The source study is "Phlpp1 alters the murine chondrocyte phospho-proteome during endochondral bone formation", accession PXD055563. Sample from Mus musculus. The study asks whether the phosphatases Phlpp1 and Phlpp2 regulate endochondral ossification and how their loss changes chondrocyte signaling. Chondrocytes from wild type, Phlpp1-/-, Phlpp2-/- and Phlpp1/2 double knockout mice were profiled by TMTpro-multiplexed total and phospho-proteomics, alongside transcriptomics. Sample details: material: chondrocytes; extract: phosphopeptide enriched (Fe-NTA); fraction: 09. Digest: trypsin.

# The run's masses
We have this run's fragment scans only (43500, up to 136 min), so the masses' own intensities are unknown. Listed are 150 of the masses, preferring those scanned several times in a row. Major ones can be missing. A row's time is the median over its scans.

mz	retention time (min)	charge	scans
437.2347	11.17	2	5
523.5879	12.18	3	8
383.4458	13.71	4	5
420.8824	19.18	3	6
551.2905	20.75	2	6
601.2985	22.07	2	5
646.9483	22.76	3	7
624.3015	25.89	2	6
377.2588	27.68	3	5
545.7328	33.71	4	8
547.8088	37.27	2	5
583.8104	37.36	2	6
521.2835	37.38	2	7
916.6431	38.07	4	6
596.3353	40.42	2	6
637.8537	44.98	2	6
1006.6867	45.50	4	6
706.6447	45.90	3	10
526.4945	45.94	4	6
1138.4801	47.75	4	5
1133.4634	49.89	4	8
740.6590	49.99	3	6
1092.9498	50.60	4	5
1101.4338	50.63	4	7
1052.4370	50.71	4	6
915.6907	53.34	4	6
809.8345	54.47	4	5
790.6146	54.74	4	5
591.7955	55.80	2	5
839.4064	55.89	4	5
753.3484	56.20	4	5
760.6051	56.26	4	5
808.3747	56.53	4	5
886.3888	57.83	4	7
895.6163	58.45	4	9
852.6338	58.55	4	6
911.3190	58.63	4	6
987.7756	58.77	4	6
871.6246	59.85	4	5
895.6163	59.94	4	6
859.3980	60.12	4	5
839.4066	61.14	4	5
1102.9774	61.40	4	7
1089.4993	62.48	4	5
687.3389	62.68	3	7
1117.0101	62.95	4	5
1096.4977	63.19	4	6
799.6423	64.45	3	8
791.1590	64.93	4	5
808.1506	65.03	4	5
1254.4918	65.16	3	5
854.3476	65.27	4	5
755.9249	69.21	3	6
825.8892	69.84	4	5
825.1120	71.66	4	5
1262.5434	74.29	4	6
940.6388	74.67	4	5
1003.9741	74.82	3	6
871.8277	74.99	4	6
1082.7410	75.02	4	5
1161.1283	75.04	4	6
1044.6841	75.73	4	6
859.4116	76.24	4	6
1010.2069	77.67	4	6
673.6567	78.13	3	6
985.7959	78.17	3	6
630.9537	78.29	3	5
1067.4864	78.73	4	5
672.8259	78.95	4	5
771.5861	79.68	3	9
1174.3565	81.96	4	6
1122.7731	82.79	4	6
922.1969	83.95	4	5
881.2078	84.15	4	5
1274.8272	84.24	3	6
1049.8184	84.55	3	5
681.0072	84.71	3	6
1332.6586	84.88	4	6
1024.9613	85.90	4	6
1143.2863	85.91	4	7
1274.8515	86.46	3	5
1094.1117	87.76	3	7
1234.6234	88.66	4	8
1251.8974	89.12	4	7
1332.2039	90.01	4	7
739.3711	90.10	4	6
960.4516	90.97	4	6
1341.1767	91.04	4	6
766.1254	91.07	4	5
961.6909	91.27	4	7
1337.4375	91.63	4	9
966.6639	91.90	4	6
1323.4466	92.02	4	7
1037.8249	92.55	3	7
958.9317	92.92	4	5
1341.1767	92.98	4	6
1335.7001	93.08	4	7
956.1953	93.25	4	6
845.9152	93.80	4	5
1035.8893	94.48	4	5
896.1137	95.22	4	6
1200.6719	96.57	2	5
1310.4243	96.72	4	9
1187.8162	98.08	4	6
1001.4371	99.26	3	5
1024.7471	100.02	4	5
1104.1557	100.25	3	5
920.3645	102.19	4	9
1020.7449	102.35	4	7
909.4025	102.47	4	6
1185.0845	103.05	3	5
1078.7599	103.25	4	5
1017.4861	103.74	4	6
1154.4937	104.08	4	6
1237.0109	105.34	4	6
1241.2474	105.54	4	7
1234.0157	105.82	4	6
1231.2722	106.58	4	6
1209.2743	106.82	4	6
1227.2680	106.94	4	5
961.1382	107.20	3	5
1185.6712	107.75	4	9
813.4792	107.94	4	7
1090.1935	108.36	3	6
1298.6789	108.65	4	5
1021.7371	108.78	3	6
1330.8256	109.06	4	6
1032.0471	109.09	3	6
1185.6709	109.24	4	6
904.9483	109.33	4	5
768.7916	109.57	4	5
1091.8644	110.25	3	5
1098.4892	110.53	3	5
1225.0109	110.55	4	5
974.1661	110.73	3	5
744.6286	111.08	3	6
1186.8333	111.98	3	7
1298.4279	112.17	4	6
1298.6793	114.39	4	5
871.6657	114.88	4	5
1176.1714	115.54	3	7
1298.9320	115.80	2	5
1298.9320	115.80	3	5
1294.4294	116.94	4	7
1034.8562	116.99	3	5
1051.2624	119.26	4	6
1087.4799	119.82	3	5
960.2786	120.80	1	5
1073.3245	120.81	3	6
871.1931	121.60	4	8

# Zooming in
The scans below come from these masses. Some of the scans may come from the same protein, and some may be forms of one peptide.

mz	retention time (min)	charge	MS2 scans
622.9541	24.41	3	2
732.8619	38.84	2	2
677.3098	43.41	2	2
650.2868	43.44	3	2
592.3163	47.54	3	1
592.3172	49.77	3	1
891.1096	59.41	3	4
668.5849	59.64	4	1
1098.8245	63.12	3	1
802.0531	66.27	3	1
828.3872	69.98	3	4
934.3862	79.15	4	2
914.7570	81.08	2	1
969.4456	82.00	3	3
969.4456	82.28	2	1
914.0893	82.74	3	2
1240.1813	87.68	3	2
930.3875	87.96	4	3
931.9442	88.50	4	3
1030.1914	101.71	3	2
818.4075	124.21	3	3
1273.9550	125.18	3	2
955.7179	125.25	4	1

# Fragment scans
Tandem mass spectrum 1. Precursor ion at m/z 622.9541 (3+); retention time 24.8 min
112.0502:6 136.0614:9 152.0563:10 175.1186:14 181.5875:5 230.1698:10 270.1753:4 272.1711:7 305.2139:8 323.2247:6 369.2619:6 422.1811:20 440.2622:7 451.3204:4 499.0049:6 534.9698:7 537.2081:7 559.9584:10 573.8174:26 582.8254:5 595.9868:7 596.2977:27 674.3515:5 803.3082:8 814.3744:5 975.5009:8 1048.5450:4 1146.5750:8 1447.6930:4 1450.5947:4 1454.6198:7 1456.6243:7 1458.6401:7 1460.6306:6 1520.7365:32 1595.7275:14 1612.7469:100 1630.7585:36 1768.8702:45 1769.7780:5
Fragment matches: y1 (175.1186) | whole tag (305.2139) | b1^2 (369.2619) | y3 (422.1811) | y4 (537.2081) | b6-H3PO4^2 (674.3515) | y6 (803.3082)
Possible sequences:
1. [TMTpro]-K[TMTpro]C[Carbamidomethyl]S[Phospho]HEDC[Carbamidomethyl]SR, probability 0.90

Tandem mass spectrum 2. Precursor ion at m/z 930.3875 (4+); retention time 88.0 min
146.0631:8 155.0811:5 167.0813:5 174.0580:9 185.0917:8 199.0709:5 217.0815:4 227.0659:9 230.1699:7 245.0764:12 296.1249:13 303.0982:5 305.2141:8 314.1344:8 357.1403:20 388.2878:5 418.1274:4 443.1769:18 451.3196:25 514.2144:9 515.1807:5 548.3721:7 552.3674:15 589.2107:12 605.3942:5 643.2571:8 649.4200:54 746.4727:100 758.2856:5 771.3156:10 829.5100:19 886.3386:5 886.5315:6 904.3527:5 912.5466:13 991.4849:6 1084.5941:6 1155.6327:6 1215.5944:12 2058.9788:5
Fragment matches: a1 (146.0631) | internal PG (155.0811) | internal PS-H2O (167.0813) | b1 (174.0580) | internal PS (185.0917) | internal SE-H2O (199.0709) | internal SE (217.0815) | internal ED-H2O (227.0659) | internal ED (245.0764) | internal PSE-H2O (296.1249) | b2 (303.0982) | whole tag (305.2141) | internal PSE (314.1344) | internal PSGD (357.1403) | b3 (418.1274) | internal PSEE (443.1769) | y1 (451.3196) | internal PSEEA (514.2144) | b4 (515.1807) | y2 (552.3674) | internal PGMGMD (589.2107) | internal PSEEAE (643.2571) | y3 (649.4200) | y4 (746.4727) | y5-H3PO4 (829.5100)
Possible sequences:
1. [Acetyl]-MEDPSEEAEQPSGDPGMGMDSVEAGDTT[Phospho]PPTK[TMTpro], probability 0.75
2. [Acetyl]-MEDPS[Phospho]EEAEQPSGDPGMGMDSVEAGDTTPPTK[TMTpro], probability 0.05
3. none of these, probability 0.20
Localization is not certain.

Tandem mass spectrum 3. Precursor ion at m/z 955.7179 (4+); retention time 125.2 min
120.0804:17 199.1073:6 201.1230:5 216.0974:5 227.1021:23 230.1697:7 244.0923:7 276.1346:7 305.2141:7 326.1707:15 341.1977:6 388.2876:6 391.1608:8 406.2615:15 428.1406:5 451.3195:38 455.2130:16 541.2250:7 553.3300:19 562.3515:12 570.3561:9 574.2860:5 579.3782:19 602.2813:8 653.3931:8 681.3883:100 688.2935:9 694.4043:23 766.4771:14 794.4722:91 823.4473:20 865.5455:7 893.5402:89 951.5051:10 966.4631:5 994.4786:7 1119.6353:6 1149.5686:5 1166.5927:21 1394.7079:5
Fragment matches: imm. F (120.0804) | internal PE-CO (199.1073) | internal IS (201.1230) | internal SQ (216.0974) | internal PE (227.1021) | internal QD (244.0923) | internal FQ (276.1346) | whole tag (305.2141) | internal VPE (326.1707) | internal FQD (391.1608) | b1 (406.2615) | y1 (451.3195) | internal PEVE (455.2130) | b2 (553.3300) | y2-NH3 (562.3515) | y2 (579.3782) | internal PEVEF (602.2813) | a3 (653.3931) | b3 (681.3883) | y3 (694.4043) | a4 (766.4771) | b4 (794.4722) | y4 (823.4473) | a5 (865.5455) | b5 (893.5402) | y5 (951.5051) | b7 (1119.6353) | y7-NH3 (1149.5686) | y7 (1166.5927) | y9 (1394.7079)
Possible sequences:
1. [TMTpro]-TFQIVPEVEFS[Phospho]SSSDLFQDISQQEDQK[TMTpro], probability 0.30
2. [TMTpro]-TFQIVPEVEFSS[Phospho]SSDLFQDISQQEDQK[TMTpro], probability 0.25
3. [TMTpro]-TFQIVPEVEFSSS[Phospho]SDLFQDISQQEDQK[TMTpro], probability 0.25
4. [TMTpro]-TFQIVPEVEFSSSS[Phospho]DLFQDISQQEDQK[TMTpro], probability 0.20
Localization is not certain.

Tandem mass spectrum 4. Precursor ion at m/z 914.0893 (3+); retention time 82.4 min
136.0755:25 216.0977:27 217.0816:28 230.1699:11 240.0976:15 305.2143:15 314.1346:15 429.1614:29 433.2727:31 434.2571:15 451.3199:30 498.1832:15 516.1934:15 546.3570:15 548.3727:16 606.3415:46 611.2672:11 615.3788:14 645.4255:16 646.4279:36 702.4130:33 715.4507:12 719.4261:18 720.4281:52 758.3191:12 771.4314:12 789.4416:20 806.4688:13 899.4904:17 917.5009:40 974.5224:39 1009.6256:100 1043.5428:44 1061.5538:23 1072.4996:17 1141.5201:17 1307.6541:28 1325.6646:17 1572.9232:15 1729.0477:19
Fragment matches: imm. Y (136.0755) | y2-H2O (216.0977) | y2-NH3 (217.0816) | whole tag (305.2143) | internal PTD (314.1346) | internal PTDD (429.1614) | b1 (433.2727) | internal PTDDS (516.1934) | b2 (546.3570) | b3-H2O (615.3788) | b4-H2O (702.4130) | b4 (720.4281) | b5-H3PO4 (789.4416) | b6-H3PO4 (917.5009) | b7-H3PO4 (974.5224) | b8-H3PO4 (1061.5538) | b7 (1072.4996) | b8-H2O (1141.5201) | b10-H3PO4 (1325.6646)
Possible sequences:
1. [TMTpro]-QLSSS[Phospho]QGSYTVVQPTDDSLEQS, probability 0.45
2. [TMTpro]-QLS[Phospho]SSQGSYTVVQPTDDSLEQS, probability 0.30
3. [TMTpro]-QLSS[Phospho]SQGSYTVVQPTDDSLEQS, probability 0.10
Localization is not certain.

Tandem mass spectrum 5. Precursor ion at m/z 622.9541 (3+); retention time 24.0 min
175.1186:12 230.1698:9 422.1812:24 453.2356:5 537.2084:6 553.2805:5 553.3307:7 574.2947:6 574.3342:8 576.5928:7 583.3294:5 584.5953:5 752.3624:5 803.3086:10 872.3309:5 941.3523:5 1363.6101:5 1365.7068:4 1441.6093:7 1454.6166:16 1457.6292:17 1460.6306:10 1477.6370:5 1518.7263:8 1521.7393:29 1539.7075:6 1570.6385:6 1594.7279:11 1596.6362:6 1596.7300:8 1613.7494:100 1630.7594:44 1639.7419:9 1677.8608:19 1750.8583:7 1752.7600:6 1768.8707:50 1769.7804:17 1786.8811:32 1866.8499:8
The same precursor as scan 1. Shared peaks include scan 1's y1, y3, y4 and y6.
Fragment matches: y1 (175.1186) | y3 (422.1812) | y4 (537.2084) | y6 (803.3086) | y7-H3PO4 (872.3309) | b8-H3PO4 (1594.7279) | parent (1866.8499)
Possible sequences:
1. [TMTpro]-K[TMTpro]C[Carbamidomethyl]S[Phospho]HEDC[Carbamidomethyl]SR, probability 0.90

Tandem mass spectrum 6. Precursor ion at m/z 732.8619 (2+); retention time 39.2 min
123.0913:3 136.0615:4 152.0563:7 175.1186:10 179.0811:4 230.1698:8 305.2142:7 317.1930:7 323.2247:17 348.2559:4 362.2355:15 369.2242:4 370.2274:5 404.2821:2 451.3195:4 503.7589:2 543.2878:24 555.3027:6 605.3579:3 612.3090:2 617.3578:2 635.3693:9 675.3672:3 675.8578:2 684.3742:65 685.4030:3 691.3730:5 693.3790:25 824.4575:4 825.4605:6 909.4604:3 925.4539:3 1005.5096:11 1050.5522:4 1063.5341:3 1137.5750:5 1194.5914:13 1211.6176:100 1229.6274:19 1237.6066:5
Fragment matches: y1 (175.1186) | whole tag (305.2142) | y3 (317.1930) | b1 (362.2355) | y5 (543.2878) | y6-H3PO4 (612.3090) | b6-H3PO4 (824.4575) | y10-H3PO4 (1005.5096) | b8-H3PO4 (1050.5522)
Possible sequences:
1. [TMTpro]-GPPQAS[Phospho]PEAAR, probability 0.99

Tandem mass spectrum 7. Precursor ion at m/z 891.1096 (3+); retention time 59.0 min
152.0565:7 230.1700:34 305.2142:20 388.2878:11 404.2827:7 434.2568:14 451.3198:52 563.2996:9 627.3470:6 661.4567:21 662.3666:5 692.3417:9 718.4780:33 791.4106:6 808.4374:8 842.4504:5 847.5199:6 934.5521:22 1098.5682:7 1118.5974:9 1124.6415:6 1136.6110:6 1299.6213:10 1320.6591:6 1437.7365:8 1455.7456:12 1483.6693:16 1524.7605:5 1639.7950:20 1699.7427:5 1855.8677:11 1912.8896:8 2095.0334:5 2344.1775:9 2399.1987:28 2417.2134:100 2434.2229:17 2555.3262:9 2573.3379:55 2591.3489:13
Fragment matches: whole tag (305.2142) | b1 (434.2568) | y1 (451.3198) | b2 (563.2996) | b5^2 (627.3470) | y3 (661.4567) | b3 (692.3417) | y4 (718.4780) | y5 (847.5199) | y6 (934.5521) | y8-H3PO4 (1118.5974) | b4 (1124.6415) | y10-H3PO4 (1320.6591) | b7-H2O (1437.7365) | b7 (1455.7456) | b8-H3PO4 (1524.7605) | b9-H3PO4 (1639.7950) | b11-H3PO4 (1855.8677) | b12-H3PO4 (1912.8896)
Possible sequences:
1. [TMTpro]-EEEK[TMTpro]ESDS[Phospho]DSEGPIK[TMTpro], probability 0.80
2. [TMTpro]-EEEK[TMTpro]ES[Phospho]DSDSEGPIK[TMTpro], probability 0.20
Localization is not certain.

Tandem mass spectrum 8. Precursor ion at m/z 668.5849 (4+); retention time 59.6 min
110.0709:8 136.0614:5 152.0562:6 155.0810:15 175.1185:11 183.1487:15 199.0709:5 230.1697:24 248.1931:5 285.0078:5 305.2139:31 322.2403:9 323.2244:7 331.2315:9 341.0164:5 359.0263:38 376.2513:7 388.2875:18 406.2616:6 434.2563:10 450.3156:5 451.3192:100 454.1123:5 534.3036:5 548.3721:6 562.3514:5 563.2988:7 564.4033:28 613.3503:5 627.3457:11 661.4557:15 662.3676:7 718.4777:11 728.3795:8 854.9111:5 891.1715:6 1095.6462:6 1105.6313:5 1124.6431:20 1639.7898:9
Fragment matches: internal GP (155.0810) | whole tag (305.2139) | y3^2 (331.2315) | a1 (406.2616) | b1 (434.2563) | y1 (451.3192) | internal EK[TMTpro] (562.3514) | b2 (563.2988) | y2 (564.4033) | b5^2 (627.3457) | y3 (661.4557) | y4 (718.4777) | b7^2 (728.3795) | b4 (1124.6431) | b9-H3PO4 (1639.7898)
Possible sequences:
1. [TMTpro]-EEEK[TMTpro]ESDS[Phospho]DSEGPIK[TMTpro], probability 0.55
2. [TMTpro]-EEEK[TMTpro]ESDSDS[Phospho]EGPIK[TMTpro], probability 0.30
3. [TMTpro]-EEEK[TMTpro]ES[Phospho]DSDSEGPIK[TMTpro], probability 0.15
Localization is not certain.

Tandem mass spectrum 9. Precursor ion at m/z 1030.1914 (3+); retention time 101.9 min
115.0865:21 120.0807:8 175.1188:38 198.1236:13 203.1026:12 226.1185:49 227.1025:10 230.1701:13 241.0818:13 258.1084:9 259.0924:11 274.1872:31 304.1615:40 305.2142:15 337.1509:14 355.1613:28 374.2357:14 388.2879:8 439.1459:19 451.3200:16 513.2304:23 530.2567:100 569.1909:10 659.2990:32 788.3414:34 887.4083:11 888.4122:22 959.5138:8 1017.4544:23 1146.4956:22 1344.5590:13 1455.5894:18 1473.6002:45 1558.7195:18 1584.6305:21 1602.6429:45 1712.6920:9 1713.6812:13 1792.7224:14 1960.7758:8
Fragment matches: y1 (175.1188) | y2 (274.1872) | whole tag (305.2142) | y9 (959.5138) | y14 (1558.7195)
Possible sequences:
1. [TMTpro]-S[Phospho]PESSIK[TMTpro]IPEEEDEAASVLDVR, probability 0.55
2. none of these, probability 0.45

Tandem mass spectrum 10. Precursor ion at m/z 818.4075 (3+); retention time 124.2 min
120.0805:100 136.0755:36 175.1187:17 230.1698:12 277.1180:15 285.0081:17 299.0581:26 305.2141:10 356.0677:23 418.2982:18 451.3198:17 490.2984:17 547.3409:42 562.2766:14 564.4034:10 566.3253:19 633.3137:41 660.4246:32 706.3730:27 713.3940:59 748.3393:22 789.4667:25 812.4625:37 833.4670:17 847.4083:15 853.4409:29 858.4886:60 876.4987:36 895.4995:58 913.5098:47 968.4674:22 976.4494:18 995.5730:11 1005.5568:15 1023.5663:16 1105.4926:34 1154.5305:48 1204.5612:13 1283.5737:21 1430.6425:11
Fragment matches: imm. F (120.0805) | y1 (175.1187) | internal FE (277.1180) | whole tag (305.2141) | b1 (418.2982) | y4 (490.2984) | b2 (547.3409) | b3 (660.4246) | y6 (706.3730) | b4 (789.4667) | y7 (853.4409) | b5-H2O (858.4886) | b5 (876.4987) | y8 (968.4674) | a6 (995.5730) | b6-H2O (1005.5568) | b6 (1023.5663) | y10 (1154.5305) | y11 (1283.5737) | y12 (1430.6425)
Possible sequences:
1. [TMTpro]-IEIESFFEGEDFSETLTR, probability 0.99

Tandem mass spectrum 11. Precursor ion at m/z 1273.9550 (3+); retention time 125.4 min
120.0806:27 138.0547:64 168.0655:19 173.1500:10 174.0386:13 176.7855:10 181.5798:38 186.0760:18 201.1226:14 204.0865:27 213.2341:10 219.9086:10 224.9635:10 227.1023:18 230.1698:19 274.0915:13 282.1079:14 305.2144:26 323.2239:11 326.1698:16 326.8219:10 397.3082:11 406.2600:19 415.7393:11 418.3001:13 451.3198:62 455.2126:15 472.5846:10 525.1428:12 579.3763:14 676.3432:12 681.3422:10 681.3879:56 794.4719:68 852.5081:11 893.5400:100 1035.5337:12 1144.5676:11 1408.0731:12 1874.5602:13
Fragment matches: imm. F (120.0806) | whole tag (305.2144) | internal VPE (326.1698) | b1 (406.2600) | y1 (451.3198) | internal PEVE (455.2126) | y2 (579.3763) | b3 (681.3879) | b4 (794.4719) | b5 (893.5400)
Possible sequences:
1. [TMTpro]-TFQIVPEVEFSSSSDLFQDIS[Phospho]QQEDQK[TMTpro], probability 0.20
2. [TMTpro]-TFQIVPEVEFS[Phospho]SSSDLFQDISQQEDQK[TMTpro], probability 0.10
3. [TMTpro]-TFQIVPEVEFSS[Phospho]SSDLFQDISQQEDQK[TMTpro], probability 0.10
4. [TMTpro]-TFQIVPEVEFSSS[Phospho]SDLFQDISQQEDQK[TMTpro], probability 0.10
5. none of these, probability 0.50
Localization is not certain.

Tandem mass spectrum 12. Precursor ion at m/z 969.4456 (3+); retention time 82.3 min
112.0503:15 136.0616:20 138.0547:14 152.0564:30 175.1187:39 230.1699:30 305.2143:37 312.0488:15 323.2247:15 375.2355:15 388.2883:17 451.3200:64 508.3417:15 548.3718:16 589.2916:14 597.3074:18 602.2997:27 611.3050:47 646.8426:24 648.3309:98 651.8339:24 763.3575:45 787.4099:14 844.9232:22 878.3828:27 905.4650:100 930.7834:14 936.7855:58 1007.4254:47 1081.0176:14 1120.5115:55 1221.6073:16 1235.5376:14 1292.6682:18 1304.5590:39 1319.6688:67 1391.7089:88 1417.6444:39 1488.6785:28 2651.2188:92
Fragment matches: y1 (175.1187) | whole tag (305.2143) | y3 (375.2355) | b9-H2O^2 (602.2997) | b9^2 (611.3050) | y6 (648.3309) | b10-H2O^2 (651.8339) | y7 (763.3575) | b13-H3PO4^2 (787.4099) | b14-H3PO4^2 (844.9232) | y8 (878.3828) | b5 (905.4650) | parent-H3PO4^3 (936.7855) | y9 (1007.4254) | b18-H3PO4^2 (1081.0176) | y10 (1120.5115) | b9 (1221.6073) | y11 (1235.5376) | y12-H3PO4 (1304.5590) | b11 (1391.7089) | y13-H3PO4 (1417.6444) | y14-H3PO4 (1488.6785)
Possible sequences:
1. [TMTpro]-ERAEDGTGTVAIS[Phospho]DIEDDSGELSR, probability 0.99

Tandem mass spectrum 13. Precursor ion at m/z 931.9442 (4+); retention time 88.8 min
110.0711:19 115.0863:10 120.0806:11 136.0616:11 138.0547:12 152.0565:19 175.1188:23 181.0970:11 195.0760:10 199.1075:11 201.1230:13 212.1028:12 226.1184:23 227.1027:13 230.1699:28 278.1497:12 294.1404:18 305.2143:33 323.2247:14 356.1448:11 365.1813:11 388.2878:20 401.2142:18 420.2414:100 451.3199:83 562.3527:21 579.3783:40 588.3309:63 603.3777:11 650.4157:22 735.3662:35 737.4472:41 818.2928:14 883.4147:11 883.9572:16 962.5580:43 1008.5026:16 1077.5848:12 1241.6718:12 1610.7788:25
Fragment matches: internal PT-H2O (181.0970) | internal PT (199.1075) | internal VT (201.1230) | internal PQ (226.1184) | internal PE (227.1027) | whole tag (305.2143) | internal PEE (356.1448) | b1 (420.2414) | y1 (451.3199) | y2-NH3 (562.3527) | y2 (579.3783) | b3 (588.3309) | y3 (650.4157) | b4 (735.3662) | y4 (737.4472) | y6 (962.5580) | b7 (1008.5026) | y7 (1077.5848)
Possible sequences:
1. [TMTpro]-DPAM[Oxidation]SSVTLT[Phospho]PPTS[Phospho]PEEVQTVDPQSAQK[TMTpro], probability 0.30
2. [TMTpro]-DPAM[Oxidation]SSVT[Phospho]LTPPTS[Phospho]PEEVQTVDPQSAQK[TMTpro], probability 0.15
3. [TMTpro]-DPAM[Oxidation]SSVT[Phospho]LT[Phospho]PPTSPEEVQTVDPQSAQK[TMTpro], probability 0.10
4. none of these, probability 0.45
Localization is not certain.

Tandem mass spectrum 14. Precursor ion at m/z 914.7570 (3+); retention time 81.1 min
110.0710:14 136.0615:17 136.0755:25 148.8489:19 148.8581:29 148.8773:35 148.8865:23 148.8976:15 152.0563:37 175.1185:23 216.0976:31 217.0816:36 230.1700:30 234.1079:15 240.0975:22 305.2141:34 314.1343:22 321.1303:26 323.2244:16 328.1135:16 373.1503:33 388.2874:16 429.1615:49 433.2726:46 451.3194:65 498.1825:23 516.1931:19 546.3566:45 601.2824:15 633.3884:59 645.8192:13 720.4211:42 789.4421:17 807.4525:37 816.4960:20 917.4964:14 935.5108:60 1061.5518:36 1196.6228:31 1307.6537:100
Fragment matches: imm. Y (136.0755) | y2-H2O (216.0976) | y2-NH3 (217.0816) | y2 (234.1079) | whole tag (305.2141) | internal PTD (314.1343) | internal PTDD (429.1615) | b1 (433.2726) | b2 (546.3566) | b3 (633.3884) | b4 (720.4211) | b5-H2O (789.4421) | b5 (807.4525) | b6-H2O (917.4964) | b6 (935.5108) | b8-H2O (1061.5518)
Possible sequences:
1. [TMTpro]-QLSSSQGSYTVVQPTDDS[Phospho]LEQS at M+2, probability 0.30
2. [TMTpro]-QLSSSQGSY[Phospho]TVVQPTDDSLEQS at M+2, probability 0.25
3. [TMTpro]-QLSSSQGS[Phospho]YTVVQPTDDSLEQS at M+2, probability 0.20
4. [TMTpro]-QLSSSQGSYT[Phospho]VVQPTDDSLEQS at M+2, probability 0.10
5. none of these, probability 0.15
Localization is not certain.

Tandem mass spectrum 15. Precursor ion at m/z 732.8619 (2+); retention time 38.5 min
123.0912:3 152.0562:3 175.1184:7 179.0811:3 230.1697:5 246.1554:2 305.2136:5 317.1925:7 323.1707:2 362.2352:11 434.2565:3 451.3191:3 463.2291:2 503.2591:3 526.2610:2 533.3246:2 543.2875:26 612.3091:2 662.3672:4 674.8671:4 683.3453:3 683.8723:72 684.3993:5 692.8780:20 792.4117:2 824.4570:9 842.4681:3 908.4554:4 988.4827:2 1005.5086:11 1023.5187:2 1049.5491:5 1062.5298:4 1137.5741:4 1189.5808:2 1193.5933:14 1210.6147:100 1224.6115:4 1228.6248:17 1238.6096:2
Same precursor as scan 6. Recurring here: scan 6's b1, y1, y3 and y5.
Fragment matches: y1 (175.1184) | y2 (246.1554) | whole tag (305.2136) | y3 (317.1925) | internal PPQ (323.1707) | b1 (362.2352) | y10-H3PO4^2 (503.2591) | y5-NH3 (526.2610) | y5 (543.2875) | y6-H3PO4 (612.3091) | y7-H3PO4 (683.3453) | parent-H3PO4^2 (683.8723) | b4 (684.3993) | b6-H3PO4 (824.4570) | y9-H3PO4 (908.4554) | y10-H3PO4 (1005.5086)
Possible sequences:
1. [TMTpro]-GPPQAS[Phospho]PEAAR, probability 0.99

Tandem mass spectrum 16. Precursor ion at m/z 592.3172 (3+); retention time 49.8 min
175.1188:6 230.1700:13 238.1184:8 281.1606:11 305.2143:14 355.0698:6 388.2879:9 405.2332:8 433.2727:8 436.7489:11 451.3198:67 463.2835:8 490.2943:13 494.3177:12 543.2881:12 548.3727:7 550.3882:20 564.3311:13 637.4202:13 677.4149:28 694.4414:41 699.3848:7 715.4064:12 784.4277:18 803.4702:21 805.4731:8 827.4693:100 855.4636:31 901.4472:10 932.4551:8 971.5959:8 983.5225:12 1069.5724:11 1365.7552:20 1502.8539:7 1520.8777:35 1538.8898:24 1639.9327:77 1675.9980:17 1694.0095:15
Fragment matches: whole tag (305.2143) | b2 (433.2727) | y1 (451.3198) | b3 (490.2943) | y2 (550.3882) | y3 (637.4202) | y4-NH3 (677.4149) | y4 (694.4414) | b6 (715.4064) | b7-H3PO4 (784.4277) | y5-NH3 (805.4731) | b8-H3PO4 (855.4636) | b9-H3PO4 (983.5225)
Possible sequences:
1. [TMTpro]-GAGGPAS[Phospho]AQGSVK[TMTpro], probability 0.99

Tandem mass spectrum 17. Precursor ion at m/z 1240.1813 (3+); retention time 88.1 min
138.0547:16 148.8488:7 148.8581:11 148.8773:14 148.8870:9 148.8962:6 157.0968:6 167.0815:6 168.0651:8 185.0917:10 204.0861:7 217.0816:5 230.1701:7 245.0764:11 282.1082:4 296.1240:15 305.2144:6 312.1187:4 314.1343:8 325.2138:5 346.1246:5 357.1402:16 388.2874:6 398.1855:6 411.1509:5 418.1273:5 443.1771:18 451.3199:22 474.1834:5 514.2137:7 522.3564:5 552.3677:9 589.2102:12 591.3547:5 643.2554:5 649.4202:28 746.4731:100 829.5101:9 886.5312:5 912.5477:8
Fragment matches: internal PS-CO (157.0968) | internal PS-H2O (167.0815) | internal PS (185.0917) | internal SE (217.0816) | internal ED (245.0764) | internal PSE-H2O (296.1240) | whole tag (305.2144) | internal PSE (314.1343) | y3^2 (325.2138) | internal SEE (346.1246) | internal PSGD (357.1402) | b3 (418.1273) | internal PSEE (443.1771) | y1 (451.3199) | internal PGMGM (474.1834) | internal PSEEA (514.2137) | y2 (552.3677) | internal PGMGMD (589.2102) | internal PSEEAE (643.2554) | y3 (649.4202) | y4 (746.4731) | y5-H3PO4 (829.5101)
Possible sequences:
1. [Acetyl]-MEDPSEEAEQPSGDPGMGMDSVEAGDTT[Phospho]PPTK[TMTpro], probability 0.55
2. none of these, probability 0.45

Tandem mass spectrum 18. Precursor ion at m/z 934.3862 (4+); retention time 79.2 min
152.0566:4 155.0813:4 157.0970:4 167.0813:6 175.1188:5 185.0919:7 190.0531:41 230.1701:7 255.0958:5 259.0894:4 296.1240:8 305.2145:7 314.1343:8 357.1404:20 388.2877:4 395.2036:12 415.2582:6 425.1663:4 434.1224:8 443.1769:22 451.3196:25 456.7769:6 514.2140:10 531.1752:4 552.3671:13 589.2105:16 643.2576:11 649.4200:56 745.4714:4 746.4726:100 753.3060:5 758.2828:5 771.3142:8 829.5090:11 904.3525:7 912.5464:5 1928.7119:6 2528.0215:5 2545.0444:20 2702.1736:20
Fragment matches: internal PG (155.0813) | internal PS-CO (157.0970) | internal PS-H2O (167.0813) | internal PS (185.0919) | b1 (190.0531) | b2-CH4SO (255.0958) | internal PSE-H2O (296.1240) | whole tag (305.2145) | internal PSE (314.1343) | internal PSGD (357.1404) | y5-H3PO4^2 (415.2582) | b3 (434.1224) | internal PSEE (443.1769) | y1 (451.3196) | internal PSEEA (514.2140) | b4 (531.1752) | y2 (552.3671) | internal PGMGMD (589.2105) | internal PSEEAE (643.2576) | y3 (649.4200) | y4 (746.4726) | y5-H3PO4 (829.5090)
Possible sequences:
1. [Acetyl]-M[Oxidation]EDPSEEAEQPSGDPGMGMDSVEAGDTT[Phospho]PPTK[TMTpro], probability 0.85
2. none of these, probability 0.15

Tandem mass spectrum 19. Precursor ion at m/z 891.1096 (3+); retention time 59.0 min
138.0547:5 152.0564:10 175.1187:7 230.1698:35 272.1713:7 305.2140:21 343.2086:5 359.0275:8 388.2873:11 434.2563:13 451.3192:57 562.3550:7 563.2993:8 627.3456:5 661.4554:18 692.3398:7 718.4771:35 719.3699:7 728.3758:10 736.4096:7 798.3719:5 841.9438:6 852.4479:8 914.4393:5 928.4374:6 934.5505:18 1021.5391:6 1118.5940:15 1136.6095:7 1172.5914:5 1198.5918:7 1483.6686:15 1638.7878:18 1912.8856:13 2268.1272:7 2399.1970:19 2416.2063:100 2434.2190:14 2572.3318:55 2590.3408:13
Fragment matches: whole tag (305.2140) | b1 (434.2563) | y1 (451.3192) | b2 (563.2993) | b5^2 (627.3456) | y3 (661.4554) | b3 (692.3398) | y4 (718.4771) | b7-H3PO4^2 (719.3699) | b11-H3PO4^2 (928.4374) | y6 (934.5505) | y8-H2O (1118.5940) | y8 (1136.6095) | b12-H3PO4 (1912.8856)
Possible sequences:
1. [TMTpro]-EEEK[TMTpro]ES[Phospho]DSDSEGPIK[TMTpro], probability 0.70
2. [TMTpro]-EEEK[TMTpro]ESDS[Phospho]DSEGPIK[TMTpro], probability 0.25
Localization is not certain.

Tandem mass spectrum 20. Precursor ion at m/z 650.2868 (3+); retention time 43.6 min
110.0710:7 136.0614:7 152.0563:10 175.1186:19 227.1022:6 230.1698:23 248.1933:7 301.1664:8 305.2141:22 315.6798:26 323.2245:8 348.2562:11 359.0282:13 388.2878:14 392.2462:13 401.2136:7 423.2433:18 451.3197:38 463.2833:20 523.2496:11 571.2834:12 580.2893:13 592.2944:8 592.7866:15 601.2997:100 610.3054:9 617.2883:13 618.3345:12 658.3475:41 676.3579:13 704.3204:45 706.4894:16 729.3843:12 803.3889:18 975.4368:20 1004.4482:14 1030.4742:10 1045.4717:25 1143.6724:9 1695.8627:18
Fragment matches: y2-H2O (227.1022) | whole tag (305.2141) | b1 (392.2462) | y3 (401.2136) | b2 (463.2833) | y5 (617.2883) | b5-H3PO4 (676.3579) | y6 (704.3204) | y7 (803.3889) | y9 (975.4368)
Possible sequences:
1. [TMTpro]-SAS[Phospho]SGAEGDVSSEREP, probability 0.55
2. [TMTpro]-SASS[Phospho]GAEGDVSSEREP, probability 0.40
Localization is not certain.

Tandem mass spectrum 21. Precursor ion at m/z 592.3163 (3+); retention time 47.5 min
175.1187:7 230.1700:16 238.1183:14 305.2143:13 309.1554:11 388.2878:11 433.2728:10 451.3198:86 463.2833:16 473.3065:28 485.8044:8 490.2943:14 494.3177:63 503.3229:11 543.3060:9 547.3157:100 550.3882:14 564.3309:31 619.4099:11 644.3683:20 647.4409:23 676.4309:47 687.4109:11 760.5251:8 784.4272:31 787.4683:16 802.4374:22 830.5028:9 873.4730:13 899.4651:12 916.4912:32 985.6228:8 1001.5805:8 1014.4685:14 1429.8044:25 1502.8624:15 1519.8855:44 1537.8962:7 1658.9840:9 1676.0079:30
Same precursor as scan 16, but 2 min earlier. A modification may sit on another residue here, which would move the fragments between the two sites. Recurring here: scan 16's b2, b3, y1 and y2.
Fragment matches: whole tag (305.2143) | b2 (433.2728) | y1 (451.3198) | b3 (490.2943) | b4 (547.3157) | y2 (550.3882) | y3-H3PO4 (619.4099) | b5 (644.3683) | y4-H3PO4 (676.4309) | b7-H2O (784.4272) | b7 (802.4374) | b8 (873.4730)
Possible sequences:
1. [TMTpro]-GAGGPASAQGS[Phospho]VK[TMTpro], probability 0.99

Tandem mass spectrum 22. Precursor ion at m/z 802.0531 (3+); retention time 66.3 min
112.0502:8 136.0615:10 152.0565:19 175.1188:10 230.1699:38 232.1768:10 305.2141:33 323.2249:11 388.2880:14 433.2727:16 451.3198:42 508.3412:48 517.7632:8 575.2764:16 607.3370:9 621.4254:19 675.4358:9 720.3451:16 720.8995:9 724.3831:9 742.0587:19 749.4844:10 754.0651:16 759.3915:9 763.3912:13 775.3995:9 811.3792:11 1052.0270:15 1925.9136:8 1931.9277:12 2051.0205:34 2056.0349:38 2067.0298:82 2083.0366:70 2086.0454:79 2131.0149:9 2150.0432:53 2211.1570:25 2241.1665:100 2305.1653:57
Fragment matches: whole tag (305.2141) | b1 (433.2727) | y1 (451.3198) | y2 (508.3412) | b7-H3PO4^2 (517.7632) | b8-H3PO4^2 (575.2764) | b3 (607.3370) | y3 (621.4254) | y4 (749.4844) | b5-H3PO4 (763.3912)
Possible sequences:
1. [TMTpro]-QSSSS[Phospho]RDDNM[Oxidation]FQIGK[TMTpro], probability 0.55
2. [TMTpro]-QSSS[Phospho]SRDDNM[Oxidation]FQIGK[TMTpro], probability 0.35
3. [TMTpro]-QS[Phospho]SSSRDDNM[Oxidation]FQIGK[TMTpro], probability 0.05
Localization is not certain.

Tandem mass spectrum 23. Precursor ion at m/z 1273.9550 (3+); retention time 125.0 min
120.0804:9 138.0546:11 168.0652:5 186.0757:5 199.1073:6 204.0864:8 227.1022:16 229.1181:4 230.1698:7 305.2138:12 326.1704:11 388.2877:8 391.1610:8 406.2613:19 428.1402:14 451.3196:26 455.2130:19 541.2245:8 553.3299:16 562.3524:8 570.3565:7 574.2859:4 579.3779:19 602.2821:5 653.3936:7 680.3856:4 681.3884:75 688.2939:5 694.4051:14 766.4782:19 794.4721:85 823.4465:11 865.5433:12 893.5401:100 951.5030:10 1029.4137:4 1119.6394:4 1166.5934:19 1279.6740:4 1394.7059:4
Fragment matches: imm. F (120.0804) | internal PE-CO (199.1073) | internal PE (227.1022) | internal EV (229.1181) | whole tag (305.2138) | internal VPE (326.1704) | internal FQD (391.1610) | b1 (406.2613) | y1 (451.3196) | internal PEVE (455.2130) | b2 (553.3299) | y2-NH3 (562.3524) | y2 (579.3779) | internal PEVEF (602.2821) | a3 (653.3936) | b3 (681.3884) | y3 (694.4051) | a4 (766.4782) | b4 (794.4721) | y4 (823.4465) | a5 (865.5433) | b5 (893.5401) | y5 (951.5030) | b7 (1119.6394) | y7 (1166.5934) | y8 (1279.6740) | y9 (1394.7059)
Possible sequences:
1. [TMTpro]-TFQIVPEVEFS[Phospho]SSSDLFQDISQQEDQK[TMTpro], probability 0.30
2. [TMTpro]-TFQIVPEVEFSS[Phospho]SSDLFQDISQQEDQK[TMTpro], probability 0.25
3. [TMTpro]-TFQIVPEVEFSSS[Phospho]SDLFQDISQQEDQK[TMTpro], probability 0.20
4. [TMTpro]-TFQIVPEVEFSSSS[Phospho]DLFQDISQQEDQK[TMTpro], probability 0.20
Localization is not certain.

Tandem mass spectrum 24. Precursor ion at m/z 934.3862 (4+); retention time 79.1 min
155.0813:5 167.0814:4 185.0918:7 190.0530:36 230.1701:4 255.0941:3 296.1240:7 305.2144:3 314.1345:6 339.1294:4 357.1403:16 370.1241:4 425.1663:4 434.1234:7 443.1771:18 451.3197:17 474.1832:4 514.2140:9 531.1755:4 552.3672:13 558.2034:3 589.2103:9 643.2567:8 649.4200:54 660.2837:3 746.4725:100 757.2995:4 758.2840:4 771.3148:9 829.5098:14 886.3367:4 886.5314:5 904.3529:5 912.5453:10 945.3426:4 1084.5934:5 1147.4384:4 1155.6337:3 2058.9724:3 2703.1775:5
The same precursor as scan 18 and at about the same time. Shared peaks include scan 18's b1, b3, b4, y1, y2, y3 and y4.
Fragment matches: internal PG (155.0813) | internal PS-H2O (167.0814) | internal PS (185.0918) | b1 (190.0530) | internal PSE-H2O (296.1240) | whole tag (305.2144) | internal PSE (314.1345) | internal PSGD (357.1403) | b3-CH4SO (370.1241) | b3 (434.1234) | internal PSEE (443.1771) | y1 (451.3197) | internal PGMGM (474.1832) | internal PSEEA (514.2140) | b4 (531.1755) | y2 (552.3672) | internal PGMGMD (589.2103) | internal PSEEAE (643.2567) | y3 (649.4200) | y4 (746.4725) | y5-H3PO4 (829.5098)
Possible sequences:
1. [Acetyl]-M[Oxidation]EDPSEEAEQPSGDPGMGMDSVEAGDTT[Phospho]PPTK[TMTpro], probability 0.80
2. none of these, probability 0.20

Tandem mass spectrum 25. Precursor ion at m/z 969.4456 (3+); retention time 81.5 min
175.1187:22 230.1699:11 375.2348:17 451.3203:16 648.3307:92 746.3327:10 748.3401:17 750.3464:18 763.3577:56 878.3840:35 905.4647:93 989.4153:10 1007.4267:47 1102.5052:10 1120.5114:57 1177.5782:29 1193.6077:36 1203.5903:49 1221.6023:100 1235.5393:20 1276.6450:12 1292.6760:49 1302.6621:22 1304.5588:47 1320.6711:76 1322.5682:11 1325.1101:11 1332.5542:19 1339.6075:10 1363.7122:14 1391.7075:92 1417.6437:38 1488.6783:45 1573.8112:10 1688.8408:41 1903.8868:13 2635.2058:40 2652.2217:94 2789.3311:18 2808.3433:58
Same precursor as scan 12. Recurring here: that scan's y1, y3, y6, y7, y8, y9, y10 and y11.
Fragment matches: y1 (175.1187) | y3 (375.2348) | y6 (648.3307) | y7-NH3 (746.3327) | y7 (763.3577) | y8 (878.3840) | b5 (905.4647) | y9-H2O (989.4153) | y9 (1007.4267) | y10-H2O (1102.5052) | y10 (1120.5114) | a9 (1193.6077) | b9-H2O (1203.5903) | b9 (1221.6023) | y11 (1235.5393) | a10 (1292.6760) | b10-H2O (1302.6621) | y12-H3PO4 (1304.5588) | b10 (1320.6711) | a11 (1363.7122) | b11 (1391.7075) | y13-H3PO4 (1417.6437) | y14-H3PO4 (1488.6783) | b13-H3PO4 (1573.8112) | b14-H3PO4 (1688.8408) | y19-H3PO4 (1903.8868)
Possible sequences:
1. [TMTpro]-ERAEDGTGTVAIS[Phospho]DIEDDSGELSR, probability 0.99

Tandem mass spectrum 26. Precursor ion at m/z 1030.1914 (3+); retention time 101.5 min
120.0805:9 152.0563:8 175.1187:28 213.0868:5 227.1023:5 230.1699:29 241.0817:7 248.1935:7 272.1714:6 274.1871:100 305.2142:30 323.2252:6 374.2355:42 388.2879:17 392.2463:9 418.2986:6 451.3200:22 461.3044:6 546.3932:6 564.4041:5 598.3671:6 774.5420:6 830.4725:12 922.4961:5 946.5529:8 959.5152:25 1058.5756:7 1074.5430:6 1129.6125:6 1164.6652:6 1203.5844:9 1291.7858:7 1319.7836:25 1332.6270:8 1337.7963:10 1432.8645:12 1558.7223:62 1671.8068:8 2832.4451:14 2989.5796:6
Fragment matches: y1 (175.1187) | internal PE (227.1023) | y2 (274.1871) | whole tag (305.2142) | internal IK[TMTpro] (546.3932) | y8 (830.4725) | internal PESSIK[TMTpro] (946.5529) | y9 (959.5152) | y10 (1074.5430) | y11 (1203.5844) | b7-H3PO4 (1319.7836) | y12 (1332.6270) | b8-H3PO4 (1432.8645) | y14 (1558.7223) | y15 (1671.8068)
Possible sequences:
1. [TMTpro]-S[Phospho]PESSIK[TMTpro]IPEEEDEAASVLDVR, probability 0.35
2. [TMTpro]-SPES[Phospho]SIK[TMTpro]IPEEEDEAASVLDVR, probability 0.30
3. [TMTpro]-SPESS[Phospho]IK[TMTpro]IPEEEDEAASVLDVR, probability 0.25
Localization is not certain.

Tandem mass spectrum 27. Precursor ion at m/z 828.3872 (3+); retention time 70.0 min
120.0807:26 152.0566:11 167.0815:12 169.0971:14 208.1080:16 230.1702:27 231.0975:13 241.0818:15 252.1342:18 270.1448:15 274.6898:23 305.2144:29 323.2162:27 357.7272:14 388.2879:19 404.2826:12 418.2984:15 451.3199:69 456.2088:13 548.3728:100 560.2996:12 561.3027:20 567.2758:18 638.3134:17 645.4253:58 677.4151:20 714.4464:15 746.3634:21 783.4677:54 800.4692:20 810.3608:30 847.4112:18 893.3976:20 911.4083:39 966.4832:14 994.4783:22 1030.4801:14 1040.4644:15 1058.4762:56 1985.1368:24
Fragment matches: none
Possible sequences: unknown

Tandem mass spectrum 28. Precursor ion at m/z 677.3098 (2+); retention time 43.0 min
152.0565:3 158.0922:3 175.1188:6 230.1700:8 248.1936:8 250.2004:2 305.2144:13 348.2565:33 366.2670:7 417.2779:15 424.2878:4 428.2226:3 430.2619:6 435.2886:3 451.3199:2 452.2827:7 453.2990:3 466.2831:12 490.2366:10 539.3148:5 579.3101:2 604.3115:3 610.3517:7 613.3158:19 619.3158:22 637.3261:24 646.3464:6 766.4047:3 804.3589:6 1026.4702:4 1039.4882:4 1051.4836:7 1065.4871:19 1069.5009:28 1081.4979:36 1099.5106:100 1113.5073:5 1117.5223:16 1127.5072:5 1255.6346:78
Fragment matches: y1-NH3 (158.0922) | y1 (175.1188) | whole tag (305.2144) | a1 (424.2878) | b1 (452.2827) | y6 (490.2366) | b2 (539.3148) | b3 (610.3517) | b5-H3PO4 (766.4047) | y10-H3PO4 (804.3589)
Possible sequences:
1. [TMTpro]-FSASS[Phospho]GGGGSR, probability 0.55
2. [TMTpro]-FSAS[Phospho]SGGGGSR, probability 0.35
Localization is not certain.

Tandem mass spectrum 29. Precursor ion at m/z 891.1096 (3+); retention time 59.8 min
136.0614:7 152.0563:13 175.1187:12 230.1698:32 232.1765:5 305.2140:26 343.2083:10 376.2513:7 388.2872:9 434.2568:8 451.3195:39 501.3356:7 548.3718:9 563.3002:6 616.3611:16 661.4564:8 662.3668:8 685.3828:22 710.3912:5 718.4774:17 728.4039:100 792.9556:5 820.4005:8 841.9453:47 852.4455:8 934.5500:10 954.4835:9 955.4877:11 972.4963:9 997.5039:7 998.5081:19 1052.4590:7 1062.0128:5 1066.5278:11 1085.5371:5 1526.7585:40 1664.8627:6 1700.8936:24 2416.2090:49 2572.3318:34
Fragment matches: whole tag (305.2140) | b1 (434.2568) | y1 (451.3195) | b2 (563.3002) | y3 (661.4564) | y4 (718.4774) | b9-H3PO4^2 (820.4005) | y6 (934.5500) | b14-H3PO4^2 (1062.0128)
Possible sequences:
1. [TMTpro]-EEEK[TMTpro]ES[Phospho]DSDSEGPIK[TMTpro], probability 0.50
2. [TMTpro]-EEEK[TMTpro]ESDS[Phospho]DSEGPIK[TMTpro], probability 0.35
Localization is not certain.

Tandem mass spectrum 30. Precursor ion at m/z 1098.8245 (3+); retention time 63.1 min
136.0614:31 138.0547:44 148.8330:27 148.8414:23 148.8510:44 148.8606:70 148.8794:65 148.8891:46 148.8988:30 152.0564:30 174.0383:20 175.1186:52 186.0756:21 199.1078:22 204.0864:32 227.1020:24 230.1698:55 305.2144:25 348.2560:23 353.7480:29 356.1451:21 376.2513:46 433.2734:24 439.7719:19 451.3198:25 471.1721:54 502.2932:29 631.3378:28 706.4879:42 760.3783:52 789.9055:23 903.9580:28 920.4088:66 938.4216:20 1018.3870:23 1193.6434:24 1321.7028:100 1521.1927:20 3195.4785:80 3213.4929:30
Fragment matches: y1 (175.1186) | internal PE-CO (199.1078) | internal PE (227.1020) | whole tag (305.2144) | a1 (348.2560) | y3^2 (353.7480) | internal PEE (356.1451) | b1 (376.2513) | b2 (433.2734) | y5^2 (439.7719) | internal PEED (471.1721) | b3-H3PO4 (502.2932) | b4-H3PO4 (631.3378) | y3 (706.4879) | b5-H3PO4 (760.3783) | y12^2 (789.9055) | y14^2 (903.9580) | b6-H3PO4 (920.4088) | b6 (1018.3870) | y8 (1193.6434) | y9 (1321.7028)
Possible sequences:
1. [TMTpro]-AGS[Phospho]EEC[Carbamidomethyl]PEEDVEAADQGEEGDVK[TMTpro]R, probability 0.99

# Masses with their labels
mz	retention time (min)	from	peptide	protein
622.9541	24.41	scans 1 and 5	[TMTpro]-K[TMTpro]C[Carbamidomethyl]S[Phospho]HEDC[Carbamidomethyl]SR	Pml
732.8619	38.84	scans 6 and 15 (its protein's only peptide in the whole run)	[TMTpro]-GPPQAS[Phospho]PEAAR	Gpatch3 (rests on one peptide)
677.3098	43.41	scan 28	[TMTpro]-FSASS[Phospho]GGGGSR (site uncertain)	Eif4g2
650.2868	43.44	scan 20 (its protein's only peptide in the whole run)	[TMTpro]-SAS[Phospho]SGAEGDVSSEREP (site uncertain)	Dtd1 (rests on one peptide)
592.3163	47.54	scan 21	[TMTpro]-GAGGPASAQGS[Phospho]VK[TMTpro]	Med13
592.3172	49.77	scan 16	[TMTpro]-GAGGPAS[Phospho]AQGSVK[TMTpro]	Med13
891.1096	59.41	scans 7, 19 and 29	[TMTpro]-EEEK[TMTpro]ESDS[Phospho]DSEGPIK[TMTpro] (site uncertain)	Phactr4
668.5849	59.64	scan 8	[TMTpro]-EEEK[TMTpro]ESDS[Phospho]DSEGPIK[TMTpro] (site uncertain)	Phactr4
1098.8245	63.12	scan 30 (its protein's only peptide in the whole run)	[TMTpro]-AGS[Phospho]EEC[Carbamidomethyl]PEEDVEAADQGEEGDVK[TMTpro]R	Kdm4a (rests on one peptide)
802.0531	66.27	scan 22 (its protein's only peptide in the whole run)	[TMTpro]-QSSSS[Phospho]RDDNM[Oxidation]FQIGK[TMTpro] (site uncertain)	Sub1 (rests on one peptide)
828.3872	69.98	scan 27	unassigned	-
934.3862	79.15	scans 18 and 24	[Acetyl]-M[Oxidation]EDPSEEAEQPSGDPGMGMDSVEAGDTT[Phospho]PPTK[TMTpro]	Phactr4
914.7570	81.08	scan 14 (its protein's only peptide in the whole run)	[TMTpro]-QLSSSQGSYTVVQPTDDS[Phospho]LEQS at M+2 (only a guess)	Frmd8, if the peptide is right (rests on one peptide)
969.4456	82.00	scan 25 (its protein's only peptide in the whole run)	[TMTpro]-ERAEDGTGTVAIS[Phospho]DIEDDSGELSR	Ssx2ip (rests on one peptide)
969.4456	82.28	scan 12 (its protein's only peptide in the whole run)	[TMTpro]-ERAEDGTGTVAIS[Phospho]DIEDDSGELSR	Ssx2ip (rests on one peptide)
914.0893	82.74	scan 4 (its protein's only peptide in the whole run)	[TMTpro]-QLSSS[Phospho]QGSYTVVQPTDDSLEQS (site uncertain)	Frmd8 (rests on one peptide)
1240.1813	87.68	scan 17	[Acetyl]-MEDPSEEAEQPSGDPGMGMDSVEAGDTT[Phospho]PPTK[TMTpro] (uncertain)	Phactr4, if the peptide is right
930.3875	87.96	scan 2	[Acetyl]-MEDPSEEAEQPSGDPGMGMDSVEAGDTT[Phospho]PPTK[TMTpro] (uncertain)	Phactr4, if the peptide is right
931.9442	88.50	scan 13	[TMTpro]-DPAM[Oxidation]SSVTLT[Phospho]PPTS[Phospho]PEEVQTVDPQSAQK[TMTpro] (only a guess)	Med13, if the peptide is right
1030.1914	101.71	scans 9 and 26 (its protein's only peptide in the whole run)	[TMTpro]-S[Phospho]PESSIK[TMTpro]IPEEEDEAASVLDVR (uncertain)	Rcor1, if the peptide is right (rests on one peptide)
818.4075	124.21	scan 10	[TMTpro]-IEIESFFEGEDFSETLTR	Hspa5
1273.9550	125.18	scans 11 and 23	[TMTpro]-TFQIVPEVEFS[Phospho]SSSDLFQDISQQEDQK[TMTpro] (site uncertain)	Phactr4
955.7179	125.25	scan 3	[TMTpro]-TFQIVPEVEFS[Phospho]SSSDLFQDISQQEDQK[TMTpro] (site uncertain)	Phactr4

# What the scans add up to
- Scans 3, 7, 8, 18, 19, 23 and 29: 3 peptides of Phosphatase and actin regulator 4 (Phactr4, Q501J7). These scans cover residues 1-32, 358-384 and 498-512 of its 694 residues. Scans 2, 11, 17 and 24 may belong here too.